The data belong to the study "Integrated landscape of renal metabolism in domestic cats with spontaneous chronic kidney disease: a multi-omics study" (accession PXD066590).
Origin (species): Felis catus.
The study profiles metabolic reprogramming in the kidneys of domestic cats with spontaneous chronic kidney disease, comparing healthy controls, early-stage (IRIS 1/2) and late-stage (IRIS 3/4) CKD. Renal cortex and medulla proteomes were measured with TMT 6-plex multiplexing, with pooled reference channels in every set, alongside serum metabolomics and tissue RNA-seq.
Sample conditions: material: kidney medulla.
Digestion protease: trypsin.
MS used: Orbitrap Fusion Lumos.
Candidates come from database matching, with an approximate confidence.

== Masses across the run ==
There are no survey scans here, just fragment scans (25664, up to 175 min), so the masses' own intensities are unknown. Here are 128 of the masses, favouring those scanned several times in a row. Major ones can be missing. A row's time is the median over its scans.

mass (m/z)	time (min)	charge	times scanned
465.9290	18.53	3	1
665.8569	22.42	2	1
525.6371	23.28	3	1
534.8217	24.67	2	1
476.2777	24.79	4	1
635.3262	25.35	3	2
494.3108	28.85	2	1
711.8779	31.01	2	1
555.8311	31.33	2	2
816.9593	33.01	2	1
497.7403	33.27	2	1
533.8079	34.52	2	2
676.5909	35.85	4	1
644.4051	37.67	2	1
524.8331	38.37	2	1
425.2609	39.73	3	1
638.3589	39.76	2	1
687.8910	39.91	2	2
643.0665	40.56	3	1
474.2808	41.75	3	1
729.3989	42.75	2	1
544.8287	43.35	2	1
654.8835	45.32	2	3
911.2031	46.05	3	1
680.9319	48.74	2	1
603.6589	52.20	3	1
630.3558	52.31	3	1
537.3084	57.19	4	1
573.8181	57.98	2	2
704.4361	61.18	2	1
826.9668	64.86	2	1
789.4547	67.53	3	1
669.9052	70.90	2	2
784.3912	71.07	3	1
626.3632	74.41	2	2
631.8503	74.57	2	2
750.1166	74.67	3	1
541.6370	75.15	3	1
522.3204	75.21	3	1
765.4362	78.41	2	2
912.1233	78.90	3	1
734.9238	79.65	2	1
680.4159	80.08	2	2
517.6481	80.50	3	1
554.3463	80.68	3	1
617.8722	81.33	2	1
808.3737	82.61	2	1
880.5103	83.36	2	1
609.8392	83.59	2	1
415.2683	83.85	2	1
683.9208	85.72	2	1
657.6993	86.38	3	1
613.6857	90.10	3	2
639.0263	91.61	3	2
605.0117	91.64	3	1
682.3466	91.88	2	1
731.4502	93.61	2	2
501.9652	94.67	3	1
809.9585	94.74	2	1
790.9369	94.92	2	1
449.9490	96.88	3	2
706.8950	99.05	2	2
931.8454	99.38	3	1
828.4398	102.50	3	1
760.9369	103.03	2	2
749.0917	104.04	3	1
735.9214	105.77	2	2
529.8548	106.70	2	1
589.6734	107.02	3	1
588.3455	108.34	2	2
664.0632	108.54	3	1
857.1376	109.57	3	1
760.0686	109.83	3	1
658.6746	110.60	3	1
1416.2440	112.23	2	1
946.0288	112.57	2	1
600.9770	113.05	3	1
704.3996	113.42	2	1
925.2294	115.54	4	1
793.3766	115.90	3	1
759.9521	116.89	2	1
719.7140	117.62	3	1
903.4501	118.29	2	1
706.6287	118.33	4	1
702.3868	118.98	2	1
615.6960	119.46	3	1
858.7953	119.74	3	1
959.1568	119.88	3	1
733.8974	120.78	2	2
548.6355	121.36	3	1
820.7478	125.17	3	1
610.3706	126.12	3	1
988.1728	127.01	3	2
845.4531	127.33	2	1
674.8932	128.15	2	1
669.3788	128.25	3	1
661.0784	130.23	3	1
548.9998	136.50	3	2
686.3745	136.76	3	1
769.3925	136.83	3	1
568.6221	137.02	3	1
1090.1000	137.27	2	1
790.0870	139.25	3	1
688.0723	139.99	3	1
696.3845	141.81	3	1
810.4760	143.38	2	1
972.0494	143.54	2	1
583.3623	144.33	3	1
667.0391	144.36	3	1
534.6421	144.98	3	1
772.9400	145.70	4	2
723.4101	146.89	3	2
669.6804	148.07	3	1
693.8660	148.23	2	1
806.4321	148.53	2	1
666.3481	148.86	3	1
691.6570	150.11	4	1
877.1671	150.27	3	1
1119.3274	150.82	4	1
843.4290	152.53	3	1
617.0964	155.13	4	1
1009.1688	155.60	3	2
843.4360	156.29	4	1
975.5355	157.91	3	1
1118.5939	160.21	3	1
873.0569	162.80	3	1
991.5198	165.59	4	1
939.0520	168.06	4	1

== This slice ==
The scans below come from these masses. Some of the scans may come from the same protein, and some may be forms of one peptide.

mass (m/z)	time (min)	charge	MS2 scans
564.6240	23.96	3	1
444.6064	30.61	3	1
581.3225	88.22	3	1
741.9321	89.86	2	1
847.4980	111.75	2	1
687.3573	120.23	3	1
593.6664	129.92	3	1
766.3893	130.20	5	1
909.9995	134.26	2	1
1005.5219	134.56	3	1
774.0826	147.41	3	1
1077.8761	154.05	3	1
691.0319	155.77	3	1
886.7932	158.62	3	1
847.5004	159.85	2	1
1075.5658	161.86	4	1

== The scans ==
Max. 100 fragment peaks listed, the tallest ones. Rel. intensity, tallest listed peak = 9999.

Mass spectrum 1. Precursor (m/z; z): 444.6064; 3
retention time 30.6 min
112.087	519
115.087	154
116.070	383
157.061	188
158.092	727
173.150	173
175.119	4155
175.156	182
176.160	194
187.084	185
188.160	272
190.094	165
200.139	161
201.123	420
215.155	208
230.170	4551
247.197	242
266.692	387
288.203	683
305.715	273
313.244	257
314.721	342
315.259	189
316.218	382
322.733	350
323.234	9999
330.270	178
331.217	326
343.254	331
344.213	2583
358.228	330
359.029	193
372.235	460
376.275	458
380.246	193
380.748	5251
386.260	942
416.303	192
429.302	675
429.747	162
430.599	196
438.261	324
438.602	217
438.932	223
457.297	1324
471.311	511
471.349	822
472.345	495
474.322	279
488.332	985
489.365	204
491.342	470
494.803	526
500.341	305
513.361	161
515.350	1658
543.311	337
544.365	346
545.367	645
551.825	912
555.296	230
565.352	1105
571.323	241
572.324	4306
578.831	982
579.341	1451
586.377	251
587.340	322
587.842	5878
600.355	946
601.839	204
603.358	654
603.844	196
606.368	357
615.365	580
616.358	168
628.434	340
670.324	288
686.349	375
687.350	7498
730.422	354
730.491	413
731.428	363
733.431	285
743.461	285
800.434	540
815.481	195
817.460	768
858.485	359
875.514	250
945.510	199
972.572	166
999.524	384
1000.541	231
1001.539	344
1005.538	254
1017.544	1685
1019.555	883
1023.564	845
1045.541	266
Assigned peaks:
* 112.087 = R-17 immonium
* 230.170 = cleaved tag
* 266.692 = y2^2
* 314.721 = y3-17^2
* 316.218 = a1
* 323.234 = y3^2
* 344.213 = b1
* 372.235 = y4-17^2
* 376.275 = y1
* 380.748 = y4^2
* 429.302 = a2
* 429.747 = y5-17^2
* 438.261 = y5^2
* 438.602 = precursor-18^3
* 438.932 = precursor-17^3
* 457.297 = b2
* 494.803 = y6^2
* 515.350 = y2-17
* 555.296 = b3-17
* 572.324 = b3
* 628.434 = y3-17
* 670.324 = b4-17
* 687.350 = b4
* 743.461 = y4-17
* 800.434 = b5
* 858.485 = y5-17
* 875.514 = y5
Call: [TMT6plex]-NLN[Deamidated]DLRK[TMT6plex]
P(correct): 0.99
Next best: none found

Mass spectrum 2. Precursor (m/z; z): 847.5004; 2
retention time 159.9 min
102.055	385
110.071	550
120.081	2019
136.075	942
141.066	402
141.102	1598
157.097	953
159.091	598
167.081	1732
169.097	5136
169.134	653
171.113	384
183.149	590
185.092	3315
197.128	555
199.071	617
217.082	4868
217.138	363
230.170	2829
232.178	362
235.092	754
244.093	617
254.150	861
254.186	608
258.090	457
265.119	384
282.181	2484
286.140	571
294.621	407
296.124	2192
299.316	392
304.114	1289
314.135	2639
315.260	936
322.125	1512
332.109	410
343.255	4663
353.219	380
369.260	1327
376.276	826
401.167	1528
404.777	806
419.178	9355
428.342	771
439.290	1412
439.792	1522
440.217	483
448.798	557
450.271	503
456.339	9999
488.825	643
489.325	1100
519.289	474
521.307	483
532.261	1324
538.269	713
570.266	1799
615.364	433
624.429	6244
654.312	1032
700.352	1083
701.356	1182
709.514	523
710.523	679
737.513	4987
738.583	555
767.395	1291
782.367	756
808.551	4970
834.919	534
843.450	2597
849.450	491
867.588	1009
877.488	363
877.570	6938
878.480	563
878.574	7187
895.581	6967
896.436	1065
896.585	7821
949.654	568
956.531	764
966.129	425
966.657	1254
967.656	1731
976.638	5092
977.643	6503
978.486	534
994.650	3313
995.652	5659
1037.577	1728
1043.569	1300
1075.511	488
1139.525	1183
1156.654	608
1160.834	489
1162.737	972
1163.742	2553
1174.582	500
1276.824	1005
Assigned peaks:
* 102.055 = E immonium
* 141.102 = internal-PA-28
* 157.097 = internal-PS-28
* 167.081 = internal-PS-18
* 169.097 = internal-PA
* 169.134 = internal-VP-28
* 185.092 = internal-PS
* 197.128 = internal-VP
* 217.082 = y2-18
* 230.170 = cleaved tag
* 235.092 = y2
* 282.181 = internal-LPA
* 296.124 = internal-PSE-18
* 304.114 = y3-18
* 314.135 = internal-PSE
* 315.260 = a1
* 322.125 = y3
* 343.255 = b1
* 353.219 = internal-PALA
* 401.167 = y4-18
* 419.178 = y4
* 428.342 = a2
* 456.339 = b2
* 532.261 = y5
* 624.429 = b4
* 700.352 = y7
* 709.514 = a5
* 737.513 = b5
* 808.551 = b6
* 867.588 = a7
* 877.570 = b7-18
* 878.574 = b7-18+i
* 895.581 = b7
* 896.585 = b7+i
* 966.657 = a8
* 976.638 = b8-18
* 994.650 = b8
* 1162.737 = b10
Call: [TMT6plex]-LLPALASVPALPSES
P(correct): 0.99
Next best: none found

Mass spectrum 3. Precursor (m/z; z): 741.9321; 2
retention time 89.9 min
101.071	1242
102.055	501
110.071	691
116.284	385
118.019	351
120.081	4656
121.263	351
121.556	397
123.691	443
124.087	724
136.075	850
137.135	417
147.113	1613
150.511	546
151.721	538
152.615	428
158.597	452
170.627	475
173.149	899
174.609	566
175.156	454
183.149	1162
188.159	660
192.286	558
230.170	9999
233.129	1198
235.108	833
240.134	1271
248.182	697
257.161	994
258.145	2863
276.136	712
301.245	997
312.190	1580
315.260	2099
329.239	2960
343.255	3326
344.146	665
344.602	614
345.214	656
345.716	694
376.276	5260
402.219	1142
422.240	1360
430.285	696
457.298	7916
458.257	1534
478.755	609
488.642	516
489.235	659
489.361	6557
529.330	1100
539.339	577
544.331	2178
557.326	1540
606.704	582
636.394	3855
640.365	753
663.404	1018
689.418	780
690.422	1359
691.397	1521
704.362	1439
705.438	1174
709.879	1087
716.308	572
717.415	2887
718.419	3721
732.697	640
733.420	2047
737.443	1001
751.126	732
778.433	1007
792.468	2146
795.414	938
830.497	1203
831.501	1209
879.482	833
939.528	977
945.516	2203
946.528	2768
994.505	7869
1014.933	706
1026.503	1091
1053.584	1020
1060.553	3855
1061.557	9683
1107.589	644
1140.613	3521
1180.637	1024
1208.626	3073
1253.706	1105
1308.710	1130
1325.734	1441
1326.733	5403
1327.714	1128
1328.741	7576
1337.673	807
Assigned peaks:
* 120.081 = F immonium
* 230.170 = cleaved tag
* 315.260 = a1
* 343.255 = b1
* 376.276 = y1
* 430.285 = b2
* 489.361 = y2
* 544.331 = b3
* 663.404 = a4
* 691.397 = b4
* 705.438 = y4
* 733.420 = precursor-17^2
* 778.433 = b5
* 792.468 = y5
* 879.482 = b6
* 939.528 = y6
* 994.505 = b7
* 1053.584 = y7
* 1107.589 = b8
* 1140.613 = y8
Call: [TMT6plex]-ISNFSTDIK[TMT6plex]
P(correct): 0.99
Next best: none found

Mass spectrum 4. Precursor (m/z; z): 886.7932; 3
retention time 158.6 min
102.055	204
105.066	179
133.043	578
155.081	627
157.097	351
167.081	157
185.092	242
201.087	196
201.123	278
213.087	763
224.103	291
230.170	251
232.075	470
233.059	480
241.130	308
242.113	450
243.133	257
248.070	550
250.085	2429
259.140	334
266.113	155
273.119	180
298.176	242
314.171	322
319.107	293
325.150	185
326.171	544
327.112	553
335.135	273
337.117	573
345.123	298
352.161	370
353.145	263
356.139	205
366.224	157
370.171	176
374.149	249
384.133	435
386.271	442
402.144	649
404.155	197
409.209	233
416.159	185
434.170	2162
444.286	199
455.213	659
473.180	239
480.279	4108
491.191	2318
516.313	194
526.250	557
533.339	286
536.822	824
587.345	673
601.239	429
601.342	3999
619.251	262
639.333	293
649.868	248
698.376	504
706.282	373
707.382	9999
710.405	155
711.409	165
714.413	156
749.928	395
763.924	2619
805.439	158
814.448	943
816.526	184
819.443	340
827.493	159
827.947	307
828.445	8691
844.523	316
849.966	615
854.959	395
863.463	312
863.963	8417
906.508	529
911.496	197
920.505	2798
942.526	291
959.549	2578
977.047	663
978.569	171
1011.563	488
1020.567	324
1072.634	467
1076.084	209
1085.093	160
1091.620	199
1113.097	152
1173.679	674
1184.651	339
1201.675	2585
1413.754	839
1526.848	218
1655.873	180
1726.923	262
Assigned peaks:
* 102.055 = E immonium
* 133.043 = C(cam) immonium
* 155.081 = internal-GP
* 157.097 = internal-PS-28
* 167.081 = internal-PS-18
* 185.092 = internal-PS
* 201.087 = internal-EA
* 201.123 = internal-LS
* 213.087 = internal-PD
* 224.103 = internal-GPS-18
* 230.170 = cleaved tag
* 232.075 = y2-18
* 242.113 = internal-GPS
* 243.133 = internal-IE
* 248.070 = internal-SC[Carbamidomethyl]
* 250.085 = y2
* 273.119 = internal-SQG
* 314.171 = internal-IEA
* 319.107 = y3-18
* 326.171 = internal-PDI
* 327.112 = internal-PSC[Carbamidomethyl]-18
* 337.117 = y3
* 345.123 = internal-PSC[Carbamidomethyl]
* 366.224 = b4^2
* 370.171 = internal-SQGP
* 386.271 = b1
* 402.144 = internal-GPSC[Carbamidomethyl]
* 416.159 = y4-18
* 434.170 = y4
* 455.213 = internal-DIEP
* 473.180 = y5-18
* 480.279 = b6^2
* 491.191 = y5
* 516.313 = b2-17
* 526.250 = internal-PDIEA
* 533.339 = b2
* 536.822 = b7^2
* 601.239 = y6-18
* 601.342 = b8^2
* 619.251 = y6
* 639.333 = internal-PDIEAL
* 649.868 = b9^2
* 698.376 = b10-18^2
* 706.282 = y7
* 707.382 = b10^2
* 714.413 = b4-17
* 763.924 = b11^2
* 816.526 = a5
* 819.443 = b12-18^2
* 827.493 = b5-17
* 828.445 = b12^2
* 844.523 = b5
* 854.959 = b13-18^2
* 863.963 = b13^2
* 911.496 = b14-18^2
* 920.505 = b14^2
* 942.526 = b6-17
* 959.549 = b6
* 977.047 = b15^2
* 1011.563 = b16-18^2
* 1020.567 = b16^2
* 1072.634 = b7
* 1076.084 = b17-17^2
* 1113.097 = b18^2
* 1173.679 = a8
* 1184.651 = b8-17
* 1201.675 = b8
* 1413.754 = b10
* 1526.848 = b11
* 1655.873 = b12
* 1726.923 = b13
Call: [TMT6plex]-RFPTIDIEPDIEALLSQGPSC[Carbamidomethyl]A
P(correct): 0.99
Next best: none found

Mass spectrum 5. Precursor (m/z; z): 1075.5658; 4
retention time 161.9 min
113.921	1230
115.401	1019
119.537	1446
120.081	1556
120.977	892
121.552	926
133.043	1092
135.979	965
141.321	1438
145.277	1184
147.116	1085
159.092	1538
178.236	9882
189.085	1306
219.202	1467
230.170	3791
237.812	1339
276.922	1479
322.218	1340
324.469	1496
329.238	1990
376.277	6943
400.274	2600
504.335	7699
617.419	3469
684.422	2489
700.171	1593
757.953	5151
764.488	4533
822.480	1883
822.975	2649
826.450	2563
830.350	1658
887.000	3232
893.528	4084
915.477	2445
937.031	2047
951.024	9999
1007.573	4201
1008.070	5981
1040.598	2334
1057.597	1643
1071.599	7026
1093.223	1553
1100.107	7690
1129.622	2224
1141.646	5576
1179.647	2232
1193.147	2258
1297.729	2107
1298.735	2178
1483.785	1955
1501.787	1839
Assigned peaks:
* 120.081 = F immonium
* 133.043 = C(cam) immonium
* 159.092 = W immonium
* 230.170 = cleaved tag
* 329.238 = b1
* 376.277 = y1
* 400.274 = b2
* 504.335 = y2
* 617.419 = y3
* 684.422 = b9^2
* 757.953 = b10^2
* 764.488 = y4
* 822.480 = b11^2
* 822.975 = b11^2+i
* 826.450 = b6
* 887.000 = b12^2
* 893.528 = y5
* 951.024 = b13^2
* 1007.573 = b14^2
* 1008.070 = b14^2+i
* 1040.598 = y6
* 1071.599 = b15^2
* 1100.107 = b16^2
* 1141.646 = y7
* 1193.147 = b17^2
* 1297.729 = y9
* 1298.735 = y9+i
Call: [TMT6plex]-VAPDVDLK[TMT6plex]AFEEQLQGWC[Carbamidomethyl]QAAGEGVTFEFIQK[TMT6plex] selected as M+1
P(correct): 0.99
Next best: none found

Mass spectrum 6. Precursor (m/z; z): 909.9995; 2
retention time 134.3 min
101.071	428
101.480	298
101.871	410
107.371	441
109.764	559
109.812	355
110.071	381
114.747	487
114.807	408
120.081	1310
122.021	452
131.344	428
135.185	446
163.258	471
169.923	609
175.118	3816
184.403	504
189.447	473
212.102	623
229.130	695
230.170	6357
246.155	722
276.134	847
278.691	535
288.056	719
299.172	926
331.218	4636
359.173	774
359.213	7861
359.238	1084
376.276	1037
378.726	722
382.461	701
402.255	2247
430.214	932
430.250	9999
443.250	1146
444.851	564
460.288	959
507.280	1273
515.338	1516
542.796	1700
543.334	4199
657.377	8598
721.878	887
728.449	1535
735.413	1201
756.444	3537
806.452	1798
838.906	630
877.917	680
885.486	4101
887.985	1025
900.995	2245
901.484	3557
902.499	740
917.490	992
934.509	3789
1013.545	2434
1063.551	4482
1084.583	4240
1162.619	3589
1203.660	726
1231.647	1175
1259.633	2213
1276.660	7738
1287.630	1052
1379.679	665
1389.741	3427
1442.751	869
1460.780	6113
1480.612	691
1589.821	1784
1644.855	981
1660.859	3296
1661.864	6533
Assigned peaks:
* 101.071 = Q immonium
* 120.081 = F immonium
* 175.118 = y1
* 229.130 = y2-17
* 230.170 = cleaved tag
* 246.155 = y2
* 276.134 = internal-FQ
* 299.172 = internal-AIN
* 331.218 = a1
* 359.213 = b1
* 359.238 = y3
* 402.255 = a2
* 430.250 = b2
* 460.288 = y4
* 515.338 = a3
* 543.334 = b3
* 657.377 = b4
* 728.449 = a5
* 735.413 = y6
* 756.444 = b5
* 806.452 = y7
* 885.486 = b6
* 900.995 = precursor-18^2
* 901.484 = precursor-17^2
* 917.490 = y8-17
* 934.509 = y8
* 1013.545 = b7
* 1063.551 = y9
* 1084.583 = b8
* 1162.619 = y10
* 1203.660 = a9
* 1231.647 = b9
* 1259.633 = y11-17
* 1276.660 = y11
* 1389.741 = y12
* 1442.751 = b11-18
Call: [TMT6plex]-EAINVEQAFQTIAR
P(correct): 0.99
Next best: none found

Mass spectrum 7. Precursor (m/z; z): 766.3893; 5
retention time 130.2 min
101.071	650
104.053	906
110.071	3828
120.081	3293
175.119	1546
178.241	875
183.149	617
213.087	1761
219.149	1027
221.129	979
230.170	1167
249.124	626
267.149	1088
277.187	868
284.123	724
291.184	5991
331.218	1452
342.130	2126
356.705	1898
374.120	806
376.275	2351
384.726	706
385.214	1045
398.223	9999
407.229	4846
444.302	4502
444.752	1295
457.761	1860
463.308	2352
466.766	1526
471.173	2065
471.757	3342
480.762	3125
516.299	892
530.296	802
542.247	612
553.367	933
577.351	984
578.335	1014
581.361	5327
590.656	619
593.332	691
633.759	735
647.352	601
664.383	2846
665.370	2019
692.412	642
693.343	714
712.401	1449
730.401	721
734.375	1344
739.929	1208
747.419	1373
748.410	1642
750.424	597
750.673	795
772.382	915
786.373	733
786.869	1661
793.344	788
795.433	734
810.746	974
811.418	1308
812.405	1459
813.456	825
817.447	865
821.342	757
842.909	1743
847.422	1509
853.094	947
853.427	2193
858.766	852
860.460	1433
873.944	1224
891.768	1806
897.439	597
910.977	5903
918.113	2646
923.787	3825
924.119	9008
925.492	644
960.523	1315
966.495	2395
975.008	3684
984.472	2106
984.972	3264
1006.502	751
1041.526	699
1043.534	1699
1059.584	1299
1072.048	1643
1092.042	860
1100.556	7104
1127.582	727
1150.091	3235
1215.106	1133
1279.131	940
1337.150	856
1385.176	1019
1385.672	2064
Assigned peaks:
* 101.071 = Q immonium
* 104.053 = M immonium
* 110.071 = H immonium
* 120.081 = F immonium
* 175.119 = y1
* 213.087 = internal-PD
* 221.129 = internal-TF-28
* 230.170 = cleaved tag
* 249.124 = internal-TF
* 291.184 = b3^2
* 331.218 = b1
* 342.130 = internal-PDE
* 356.705 = b4^2
* 374.120 = internal-DEE
* 398.223 = b5-18^2
* 407.229 = b5^2
* 444.302 = b2
* 471.173 = internal-PDEE
* 471.757 = b6-18^2
* 480.762 = b6^2
* 530.296 = b7^2
* 553.367 = a3
* 581.361 = b3
* 712.401 = b4
* 795.433 = b5-18
* 813.456 = b5
* 853.094 = y22^3
* 853.427 = y22^3+i
* 860.460 = y7
* 910.977 = y15^2
* 923.787 = y24^3
* 924.119 = y24^3+i
* 960.523 = b6
* 966.495 = y16-17^2
* 975.008 = y16^2
* 1043.534 = y17^2
* 1059.584 = b7
* 1072.048 = y18^2
* 1092.042 = y19-17^2
* 1100.556 = y19^2
* 1150.091 = y20^2
* 1279.131 = y22^2
* 1385.176 = y24^2
* 1385.672 = y24^2+i
Call: [TMT6plex]-TIHMTFVPDEEVGGHQGMELFVQRPEFQALR
P(correct): 0.99
Next best: none found

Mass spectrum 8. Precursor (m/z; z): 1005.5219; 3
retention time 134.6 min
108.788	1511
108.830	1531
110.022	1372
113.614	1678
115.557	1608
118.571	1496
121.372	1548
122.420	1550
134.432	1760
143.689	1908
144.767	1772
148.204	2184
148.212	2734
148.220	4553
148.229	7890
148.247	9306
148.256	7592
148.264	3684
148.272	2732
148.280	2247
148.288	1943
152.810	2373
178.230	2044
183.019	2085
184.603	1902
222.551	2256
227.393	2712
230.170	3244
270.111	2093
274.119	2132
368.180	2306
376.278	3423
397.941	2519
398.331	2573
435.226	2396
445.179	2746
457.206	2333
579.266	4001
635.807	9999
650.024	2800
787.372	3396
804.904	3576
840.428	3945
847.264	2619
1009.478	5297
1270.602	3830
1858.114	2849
Assigned peaks:
* 230.170 = cleaved tag
* 376.278 = y1
* 579.266 = b8^2
* 635.807 = b9^2
* 787.372 = b4
* 804.904 = b12^2
* 840.428 = b13^2
* 1009.478 = y7
* 1270.602 = b9
Call: [TMT6plex]-C[Carbamidomethyl]YPHPGSELPLQALVLGEGTC[Carbamidomethyl]EK[TMT6plex] selected as M+1
P(correct): 0.90
Next best: none found

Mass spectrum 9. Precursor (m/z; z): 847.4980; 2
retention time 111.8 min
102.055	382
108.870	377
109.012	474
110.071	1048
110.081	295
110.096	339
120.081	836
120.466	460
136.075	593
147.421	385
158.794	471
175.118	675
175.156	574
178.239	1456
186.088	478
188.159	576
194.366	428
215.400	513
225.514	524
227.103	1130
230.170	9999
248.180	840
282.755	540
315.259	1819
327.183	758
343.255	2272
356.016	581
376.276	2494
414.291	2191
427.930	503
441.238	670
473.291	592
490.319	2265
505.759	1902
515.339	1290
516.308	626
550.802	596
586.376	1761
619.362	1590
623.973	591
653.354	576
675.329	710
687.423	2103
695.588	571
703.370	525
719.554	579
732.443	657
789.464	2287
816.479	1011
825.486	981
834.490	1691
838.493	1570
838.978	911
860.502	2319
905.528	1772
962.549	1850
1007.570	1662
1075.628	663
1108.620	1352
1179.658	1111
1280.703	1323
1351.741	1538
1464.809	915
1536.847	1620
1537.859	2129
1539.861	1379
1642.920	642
Assigned peaks:
* 102.055 = E immonium
* 120.081 = F immonium
* 230.170 = cleaved tag
* 315.259 = a1
* 343.255 = b1
* 376.276 = y1
* 414.291 = b2
* 473.291 = y2-17
* 490.319 = y2
* 515.339 = b3
* 586.376 = b4
* 619.362 = y3
* 687.423 = b5
* 732.443 = y4
* 789.464 = y5
* 816.479 = b6-18
* 834.490 = b6
* 838.493 = precursor-18^2
* 838.978 = precursor-17^2
* 860.502 = y6
* 905.528 = b7
* 962.549 = b8
* 1007.570 = y7
* 1075.628 = b9
* 1108.620 = y8
* 1179.658 = y9
* 1280.703 = y10
* 1351.741 = y11
Call: [TMT6plex]-LATATFAGIENK[TMT6plex]
P(correct): 0.99
Next best: none found

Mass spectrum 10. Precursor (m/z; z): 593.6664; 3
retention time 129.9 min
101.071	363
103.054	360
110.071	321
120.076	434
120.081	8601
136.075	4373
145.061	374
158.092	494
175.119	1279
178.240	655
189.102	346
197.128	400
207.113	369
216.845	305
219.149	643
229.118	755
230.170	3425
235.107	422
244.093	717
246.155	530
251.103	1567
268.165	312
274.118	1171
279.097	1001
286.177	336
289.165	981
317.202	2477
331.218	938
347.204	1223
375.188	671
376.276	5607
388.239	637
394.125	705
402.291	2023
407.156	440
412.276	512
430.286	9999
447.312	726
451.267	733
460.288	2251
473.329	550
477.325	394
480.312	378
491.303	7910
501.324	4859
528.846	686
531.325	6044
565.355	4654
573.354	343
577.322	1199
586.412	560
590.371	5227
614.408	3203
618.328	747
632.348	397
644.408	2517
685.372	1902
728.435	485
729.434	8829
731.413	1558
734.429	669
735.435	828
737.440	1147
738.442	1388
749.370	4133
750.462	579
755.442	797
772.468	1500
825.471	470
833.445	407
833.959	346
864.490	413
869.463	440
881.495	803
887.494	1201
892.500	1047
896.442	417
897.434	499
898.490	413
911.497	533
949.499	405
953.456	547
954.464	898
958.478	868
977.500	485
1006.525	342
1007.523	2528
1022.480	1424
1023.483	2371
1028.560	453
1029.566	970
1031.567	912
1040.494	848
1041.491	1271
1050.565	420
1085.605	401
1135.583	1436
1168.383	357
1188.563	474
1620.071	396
Assigned peaks:
* 101.071 = Q immonium
* 136.075 = Y immonium
* 158.092 = y1-17
* 175.119 = y1
* 230.170 = cleaved tag
* 246.155 = y2
* 268.165 = internal-ALT-18
* 286.177 = internal-ALT
* 331.218 = b1
* 347.204 = y3
* 388.239 = b2
* 394.125 = internal-DYD
* 407.156 = internal-YDQ
* 460.288 = y4
* 473.329 = a3
* 501.324 = b3
* 531.325 = y5
* 586.412 = a4
* 614.408 = b4
* 644.408 = y6
* 729.434 = b5
* 755.442 = y7-17
* 772.468 = y7
* 887.494 = y8
* 892.500 = b6
* 1007.523 = b7
* 1050.565 = y9
* 1135.583 = b8
Call: [TMT6plex]-TGLIDYDQLALTAR
P(correct): 0.99
Next best: none found
Probably co-isolated: [TMT6plex]-TVM[Oxidation]GDFGSFVDK[TMT6plex], charge 3, m/z 592.98; its peaks: y1 376.276, b2 430.286, y2 491.303, b3 577.322, y3 590.371, y4 737.440, b5 749.370, y6 881.495, b6 896.442, b7 953.456, y7 1028.560, b8 1040.494

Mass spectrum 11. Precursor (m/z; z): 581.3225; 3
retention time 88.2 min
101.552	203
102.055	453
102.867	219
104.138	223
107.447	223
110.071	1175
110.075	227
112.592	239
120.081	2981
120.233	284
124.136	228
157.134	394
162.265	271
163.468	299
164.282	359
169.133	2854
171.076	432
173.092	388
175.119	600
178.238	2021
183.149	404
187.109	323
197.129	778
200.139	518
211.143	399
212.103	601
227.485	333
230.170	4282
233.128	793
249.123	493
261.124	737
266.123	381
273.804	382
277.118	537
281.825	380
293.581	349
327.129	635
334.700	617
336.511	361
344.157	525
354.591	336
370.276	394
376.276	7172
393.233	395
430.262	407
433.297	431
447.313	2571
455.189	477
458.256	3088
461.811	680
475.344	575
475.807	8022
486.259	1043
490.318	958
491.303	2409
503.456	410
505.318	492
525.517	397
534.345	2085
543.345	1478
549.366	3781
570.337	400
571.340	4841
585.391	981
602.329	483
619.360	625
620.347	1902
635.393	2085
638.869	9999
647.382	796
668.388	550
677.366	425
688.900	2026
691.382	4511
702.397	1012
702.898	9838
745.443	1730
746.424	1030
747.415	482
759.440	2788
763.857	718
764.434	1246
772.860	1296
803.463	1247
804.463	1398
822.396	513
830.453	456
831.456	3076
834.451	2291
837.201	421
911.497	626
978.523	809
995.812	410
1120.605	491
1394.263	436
Assigned peaks:
* 102.055 = E immonium
* 120.081 = F immonium
* 230.170 = cleaved tag
* 376.276 = y1
* 430.262 = a2
* 447.313 = y2
* 458.256 = b2
* 534.345 = y3
* 543.345 = a3
* 571.340 = b3
* 635.393 = y4
* 668.388 = b4
* 746.424 = y5-18
* 747.415 = y5-17
* 764.434 = y5
* 803.463 = a5
* 831.456 = b5
* 911.497 = y6
* 978.523 = b6
Call: [TMT6plex]-NNIPYFETSAK[TMT6plex]
P(correct): 0.99
Next best: none found

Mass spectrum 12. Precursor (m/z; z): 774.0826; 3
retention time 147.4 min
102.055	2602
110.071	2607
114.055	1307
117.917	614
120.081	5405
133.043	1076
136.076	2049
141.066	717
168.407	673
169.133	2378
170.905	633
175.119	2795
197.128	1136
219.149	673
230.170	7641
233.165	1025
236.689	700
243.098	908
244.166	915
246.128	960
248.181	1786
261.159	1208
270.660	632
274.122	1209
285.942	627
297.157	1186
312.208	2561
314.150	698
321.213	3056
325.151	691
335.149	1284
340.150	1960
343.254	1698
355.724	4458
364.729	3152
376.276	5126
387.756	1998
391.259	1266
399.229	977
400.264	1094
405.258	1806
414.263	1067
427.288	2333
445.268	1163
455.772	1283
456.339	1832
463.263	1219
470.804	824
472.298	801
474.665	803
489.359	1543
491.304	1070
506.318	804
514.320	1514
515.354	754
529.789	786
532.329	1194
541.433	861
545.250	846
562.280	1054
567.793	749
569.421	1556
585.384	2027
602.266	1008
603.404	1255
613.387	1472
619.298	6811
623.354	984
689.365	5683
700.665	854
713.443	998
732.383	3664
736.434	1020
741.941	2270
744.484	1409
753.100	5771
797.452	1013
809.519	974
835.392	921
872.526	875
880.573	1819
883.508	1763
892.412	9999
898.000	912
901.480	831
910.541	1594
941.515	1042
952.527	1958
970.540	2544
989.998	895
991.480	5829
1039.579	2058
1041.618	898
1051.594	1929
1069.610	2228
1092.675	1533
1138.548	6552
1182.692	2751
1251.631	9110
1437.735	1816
Assigned peaks:
* 102.055 = E immonium
* 114.055 = b1
* 120.081 = F immonium
* 133.043 = C(cam) immonium
* 175.119 = y1
* 230.170 = cleaved tag
* 243.098 = b2
* 335.149 = y2
* 340.150 = b3
* 514.320 = internal-SK[TMT6plex]S-18
* 532.329 = internal-SK[TMT6plex]S
* 545.250 = y4-17
* 562.280 = y4
* 602.266 = y5-17
* 619.298 = y5
* 732.383 = y6
* 883.508 = b6
* 892.412 = y7
* 898.000 = y13^2
* 941.515 = y14^2
* 952.527 = b7-18
* 970.540 = b7
* 991.480 = y8
* 1039.579 = y16^2
* 1041.618 = a8
* 1051.594 = b8-18
* 1069.610 = b8
* 1138.548 = y9
* 1182.692 = b9
* 1251.631 = y10
* 1437.735 = y12
Call: [Acetyl]-AEPVSK[TMT6plex]SVLFVC[Carbamidomethyl]LGNIC[Carbamidomethyl]R
P(correct): 0.99
Next best: none found

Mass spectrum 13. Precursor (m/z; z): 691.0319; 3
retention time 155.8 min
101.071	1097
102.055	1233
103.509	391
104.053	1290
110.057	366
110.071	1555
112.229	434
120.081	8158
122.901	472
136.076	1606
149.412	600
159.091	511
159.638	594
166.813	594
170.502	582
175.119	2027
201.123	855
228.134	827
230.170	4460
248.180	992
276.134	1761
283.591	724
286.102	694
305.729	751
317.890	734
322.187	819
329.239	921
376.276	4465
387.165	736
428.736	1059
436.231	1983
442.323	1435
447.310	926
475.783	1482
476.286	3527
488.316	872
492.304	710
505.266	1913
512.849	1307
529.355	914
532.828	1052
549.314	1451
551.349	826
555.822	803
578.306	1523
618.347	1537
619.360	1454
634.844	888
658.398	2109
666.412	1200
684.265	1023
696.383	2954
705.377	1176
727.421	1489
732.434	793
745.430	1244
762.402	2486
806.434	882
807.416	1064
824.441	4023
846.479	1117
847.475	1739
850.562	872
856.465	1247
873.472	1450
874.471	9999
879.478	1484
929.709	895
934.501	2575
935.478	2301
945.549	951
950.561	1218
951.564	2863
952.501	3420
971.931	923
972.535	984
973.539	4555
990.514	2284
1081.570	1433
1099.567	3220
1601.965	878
Assigned peaks:
* 104.053 = M immonium
* 120.081 = F immonium
* 175.119 = y1
* 230.170 = cleaved tag
* 488.316 = y4
* 505.266 = b3
* 618.347 = b4
* 619.360 = y5
* 705.377 = b5
* 732.434 = y6
* 762.402 = b6
* 847.475 = y7
* 934.501 = y8
* 990.514 = b8
* 1081.570 = y9
Call: [TMT6plex]-SGMISGLDFSDIMVTIR
P(correct): 0.99
Next best: none found

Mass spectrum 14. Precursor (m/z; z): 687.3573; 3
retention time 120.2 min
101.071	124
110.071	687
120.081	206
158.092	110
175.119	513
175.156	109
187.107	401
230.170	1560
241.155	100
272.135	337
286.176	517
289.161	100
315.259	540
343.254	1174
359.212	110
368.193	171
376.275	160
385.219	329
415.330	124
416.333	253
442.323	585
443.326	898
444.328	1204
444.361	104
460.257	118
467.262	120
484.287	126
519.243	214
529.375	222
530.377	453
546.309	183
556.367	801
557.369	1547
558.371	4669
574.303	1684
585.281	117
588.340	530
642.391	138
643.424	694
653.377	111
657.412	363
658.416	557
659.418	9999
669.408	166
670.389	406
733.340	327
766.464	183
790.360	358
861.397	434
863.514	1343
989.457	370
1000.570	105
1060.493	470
Assigned peaks:
* 101.071 = Q immonium
* 110.071 = H immonium
* 120.081 = F immonium
* 158.092 = y1-17
* 175.119 = y1
* 230.170 = cleaved tag
* 519.243 = b2
* 653.377 = y5
* 733.340 = b4
* 766.464 = y6
* 790.360 = b5
* 861.397 = b6
* 863.514 = y7
* 989.457 = b7
* 1000.570 = y8
* 1060.493 = b8
Call: [TMT6plex]-C[Carbamidomethyl]EVN[Deamidated]GAQAHPLFAFLR
P(correct): 0.85
Next best: something else (0.15)

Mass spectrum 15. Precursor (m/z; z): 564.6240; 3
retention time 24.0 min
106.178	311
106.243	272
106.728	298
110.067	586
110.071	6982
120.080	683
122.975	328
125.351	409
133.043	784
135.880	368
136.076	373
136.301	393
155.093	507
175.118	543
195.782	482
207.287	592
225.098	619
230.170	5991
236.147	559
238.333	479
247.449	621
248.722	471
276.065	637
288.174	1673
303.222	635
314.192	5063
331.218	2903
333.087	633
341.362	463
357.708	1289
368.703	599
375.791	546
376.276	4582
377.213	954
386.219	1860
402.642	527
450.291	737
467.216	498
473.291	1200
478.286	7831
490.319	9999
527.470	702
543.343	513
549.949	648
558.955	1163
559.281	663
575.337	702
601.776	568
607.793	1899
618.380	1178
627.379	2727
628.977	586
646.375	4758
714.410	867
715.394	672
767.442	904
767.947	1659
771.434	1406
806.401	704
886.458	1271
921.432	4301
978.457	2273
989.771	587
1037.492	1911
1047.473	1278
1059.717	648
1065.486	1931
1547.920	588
Assigned peaks:
* 110.071 = H immonium
* 120.080 = F immonium
* 133.043 = C(cam) immonium
* 225.098 = internal-SH
* 230.170 = cleaved tag
* 276.065 = internal-C[Carbamidomethyl]D
* 303.222 = a1
* 314.192 = y3^2
* 331.218 = b1
* 333.087 = internal-C[Carbamidomethyl]DG
* 357.708 = y4^2
* 376.276 = y1
* 377.213 = y5-18^2
* 386.219 = y5^2
* 450.291 = a2
* 473.291 = y2-17
* 478.286 = b2
* 490.319 = y2
* 575.337 = b3
* 601.776 = b9^2
* 607.793 = y9^2
* 618.380 = a4
* 627.379 = y3
* 646.375 = b4
* 714.410 = y4
* 771.434 = y5
* 806.401 = b5
* 886.458 = y6
* 921.432 = b6
* 978.457 = b7
* 1037.492 = a8
* 1047.473 = b8-18
* 1065.486 = b8
Call: [TMT6plex]-TFPAC[Carbamidomethyl]DGSHNK[TMT6plex]
P(correct): 0.99
Next best: none found

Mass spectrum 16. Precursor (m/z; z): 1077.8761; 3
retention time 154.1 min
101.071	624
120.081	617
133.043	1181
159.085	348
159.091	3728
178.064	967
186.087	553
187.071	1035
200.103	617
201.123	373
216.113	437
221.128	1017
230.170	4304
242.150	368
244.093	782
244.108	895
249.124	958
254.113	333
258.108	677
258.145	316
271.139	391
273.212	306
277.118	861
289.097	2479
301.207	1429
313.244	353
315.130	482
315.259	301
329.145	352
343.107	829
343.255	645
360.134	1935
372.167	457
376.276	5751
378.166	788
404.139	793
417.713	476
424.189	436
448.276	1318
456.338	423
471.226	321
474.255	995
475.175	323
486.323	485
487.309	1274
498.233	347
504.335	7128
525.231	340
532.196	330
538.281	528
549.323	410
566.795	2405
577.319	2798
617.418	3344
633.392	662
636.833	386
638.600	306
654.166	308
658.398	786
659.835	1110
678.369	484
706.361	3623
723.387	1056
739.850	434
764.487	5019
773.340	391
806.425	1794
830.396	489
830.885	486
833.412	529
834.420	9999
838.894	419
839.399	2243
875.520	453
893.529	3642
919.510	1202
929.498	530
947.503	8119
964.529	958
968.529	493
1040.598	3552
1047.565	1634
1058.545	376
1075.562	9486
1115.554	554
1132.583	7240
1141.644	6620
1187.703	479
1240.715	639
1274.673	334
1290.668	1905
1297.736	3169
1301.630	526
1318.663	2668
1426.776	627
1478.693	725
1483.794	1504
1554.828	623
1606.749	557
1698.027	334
Assigned peaks:
* 101.071 = Q immonium
* 120.081 = F immonium
* 133.043 = C(cam) immonium
* 159.091 = W immonium
* 186.087 = internal-QG
* 187.071 = internal-GE
* 200.103 = internal-QA
* 201.123 = internal-VT
* 216.113 = internal-GW-28
* 221.128 = internal-TF-28
* 230.170 = cleaved tag
* 242.150 = internal-QL
* 244.093 = internal-GEG
* 244.108 = internal-GW
* 249.124 = internal-TF
* 258.108 = internal-EQ
* 258.145 = internal-GVT
* 271.139 = internal-QAA
* 273.212 = a1
* 277.118 = internal-FE
* 289.097 = internal-C[Carbamidomethyl]Q
* 301.207 = b1
* 315.130 = internal-AGEG
* 329.145 = internal-AAGE
* 360.134 = internal-C[Carbamidomethyl]QA
* 372.167 = internal-QGW
* 376.276 = y1
* 378.166 = internal-TFE
* 404.139 = internal-GWC[Carbamidomethyl]
* 424.189 = internal-FEF
* 448.276 = b2
* 475.175 = internal-WC[Carbamidomethyl]Q
* 486.323 = y2-18
* 487.309 = y2-17
* 504.335 = y2
* 525.231 = internal-TFEF
* 532.196 = internal-QGWC[Carbamidomethyl]
* 549.323 = a3
* 577.319 = b3
* 617.418 = y3
* 678.369 = a4
* 706.361 = b4
* 764.487 = y4
* 806.425 = a5
* 834.420 = b5
* 875.520 = y5-18
* 893.529 = y5
* 919.510 = a6
* 929.498 = b6-18
* 947.503 = b6
* 1040.598 = y6
* 1047.565 = a7
* 1058.545 = b7-17
* 1075.562 = b7
* 1115.554 = b8-17
* 1132.583 = b8
* 1141.644 = y7
* 1240.715 = y8
* 1290.668 = a9
* 1297.736 = y9
* 1301.630 = b9-17
* 1318.663 = b9
* 1426.776 = y10
* 1478.693 = b10
* 1483.794 = y11
* 1554.828 = y12
* 1606.749 = b11
Call: [TMT6plex]-AFEEQLQGWC[Carbamidomethyl]QAAGEGVTFEFIQK[TMT6plex]
P(correct): 0.99
Next best: none found

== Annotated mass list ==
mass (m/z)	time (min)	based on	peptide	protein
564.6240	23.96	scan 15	[TMT6plex]-TFPAC[Carbamidomethyl]DGSHNK[TMT6plex]	CDGSH iron-sulfur domain-containing protein 2 (A0ABI8A1S3)
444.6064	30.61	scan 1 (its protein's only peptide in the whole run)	[TMT6plex]-NLN[Deamidated]DLRK[TMT6plex]	MIA2 (rests on one peptide)
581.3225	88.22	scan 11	[TMT6plex]-NNIPYFETSAK[TMT6plex]	RAB7A
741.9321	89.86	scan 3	[TMT6plex]-ISNFSTDIK[TMT6plex]	LCP1
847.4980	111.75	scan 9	[TMT6plex]-LATATFAGIENK[TMT6plex]	SLC25A12
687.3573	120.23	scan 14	[TMT6plex]-C[Carbamidomethyl]EVN[Deamidated]GAQAHPLFAFLR	GPX1
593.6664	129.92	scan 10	[TMT6plex]-TGLIDYDQLALTAR	SHMT2
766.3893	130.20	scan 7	[TMT6plex]-TIHMTFVPDEEVGGHQGMELFVQRPEFQALR	GFUS
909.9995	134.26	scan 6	[TMT6plex]-EAINVEQAFQTIAR	RAB7A
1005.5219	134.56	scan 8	[TMT6plex]-C[Carbamidomethyl]YPHPGSELPLQALVLGEGTC[Carbamidomethyl]EK[TMT6plex] selected as M+1	FRZB
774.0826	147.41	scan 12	[Acetyl]-AEPVSK[TMT6plex]SVLFVC[Carbamidomethyl]LGNIC[Carbamidomethyl]R	Low molecular weight phosphotyrosine protein phosphatase (A0ABI7VTE2)
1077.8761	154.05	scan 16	[TMT6plex]-AFEEQLQGWC[Carbamidomethyl]QAAGEGVTFEFIQK[TMT6plex]	GFUS
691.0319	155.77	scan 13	[TMT6plex]-SGMISGLDFSDIMVTIR	SLC25A12
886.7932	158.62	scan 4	[TMT6plex]-RFPTIDIEPDIEALLSQGPSC[Carbamidomethyl]A	GPX1
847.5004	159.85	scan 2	[TMT6plex]-LLPALASVPALPSES	GFUS
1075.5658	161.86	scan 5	[TMT6plex]-VAPDVDLK[TMT6plex]AFEEQLQGWC[Carbamidomethyl]QAAGEGVTFEFIQK[TMT6plex] selected as M+1	GFUS

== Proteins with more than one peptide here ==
- Scans 2, 5, 7 and 16: 4 peptides of N-acyl-aliphatic-L-amino acid amidohydrolase (GFUS, A0ABI8A0W7). These scans cover residues 188-218, 327-358 and 444-458 of its 458 residues.
- Scans 4 and 14: 2 peptides of Glutathione peroxidase (GPX1, A0ABI7ZUJ8). These scans cover residues 117-132 and 184-205 of its 205 residues.
- Scans 6 and 11: 2 peptides of Ras-related protein Rab-7a (RAB7A, A0ABI7WWQ7). These scans cover residues 147-171 of its 221 residues.
- Scans 9 and 13: 2 peptides of EF-hand domain-containing protein (SLC25A12, A0ABI7Z8B5). These scans cover residues 176-192 and 643-654 of its 680 residues.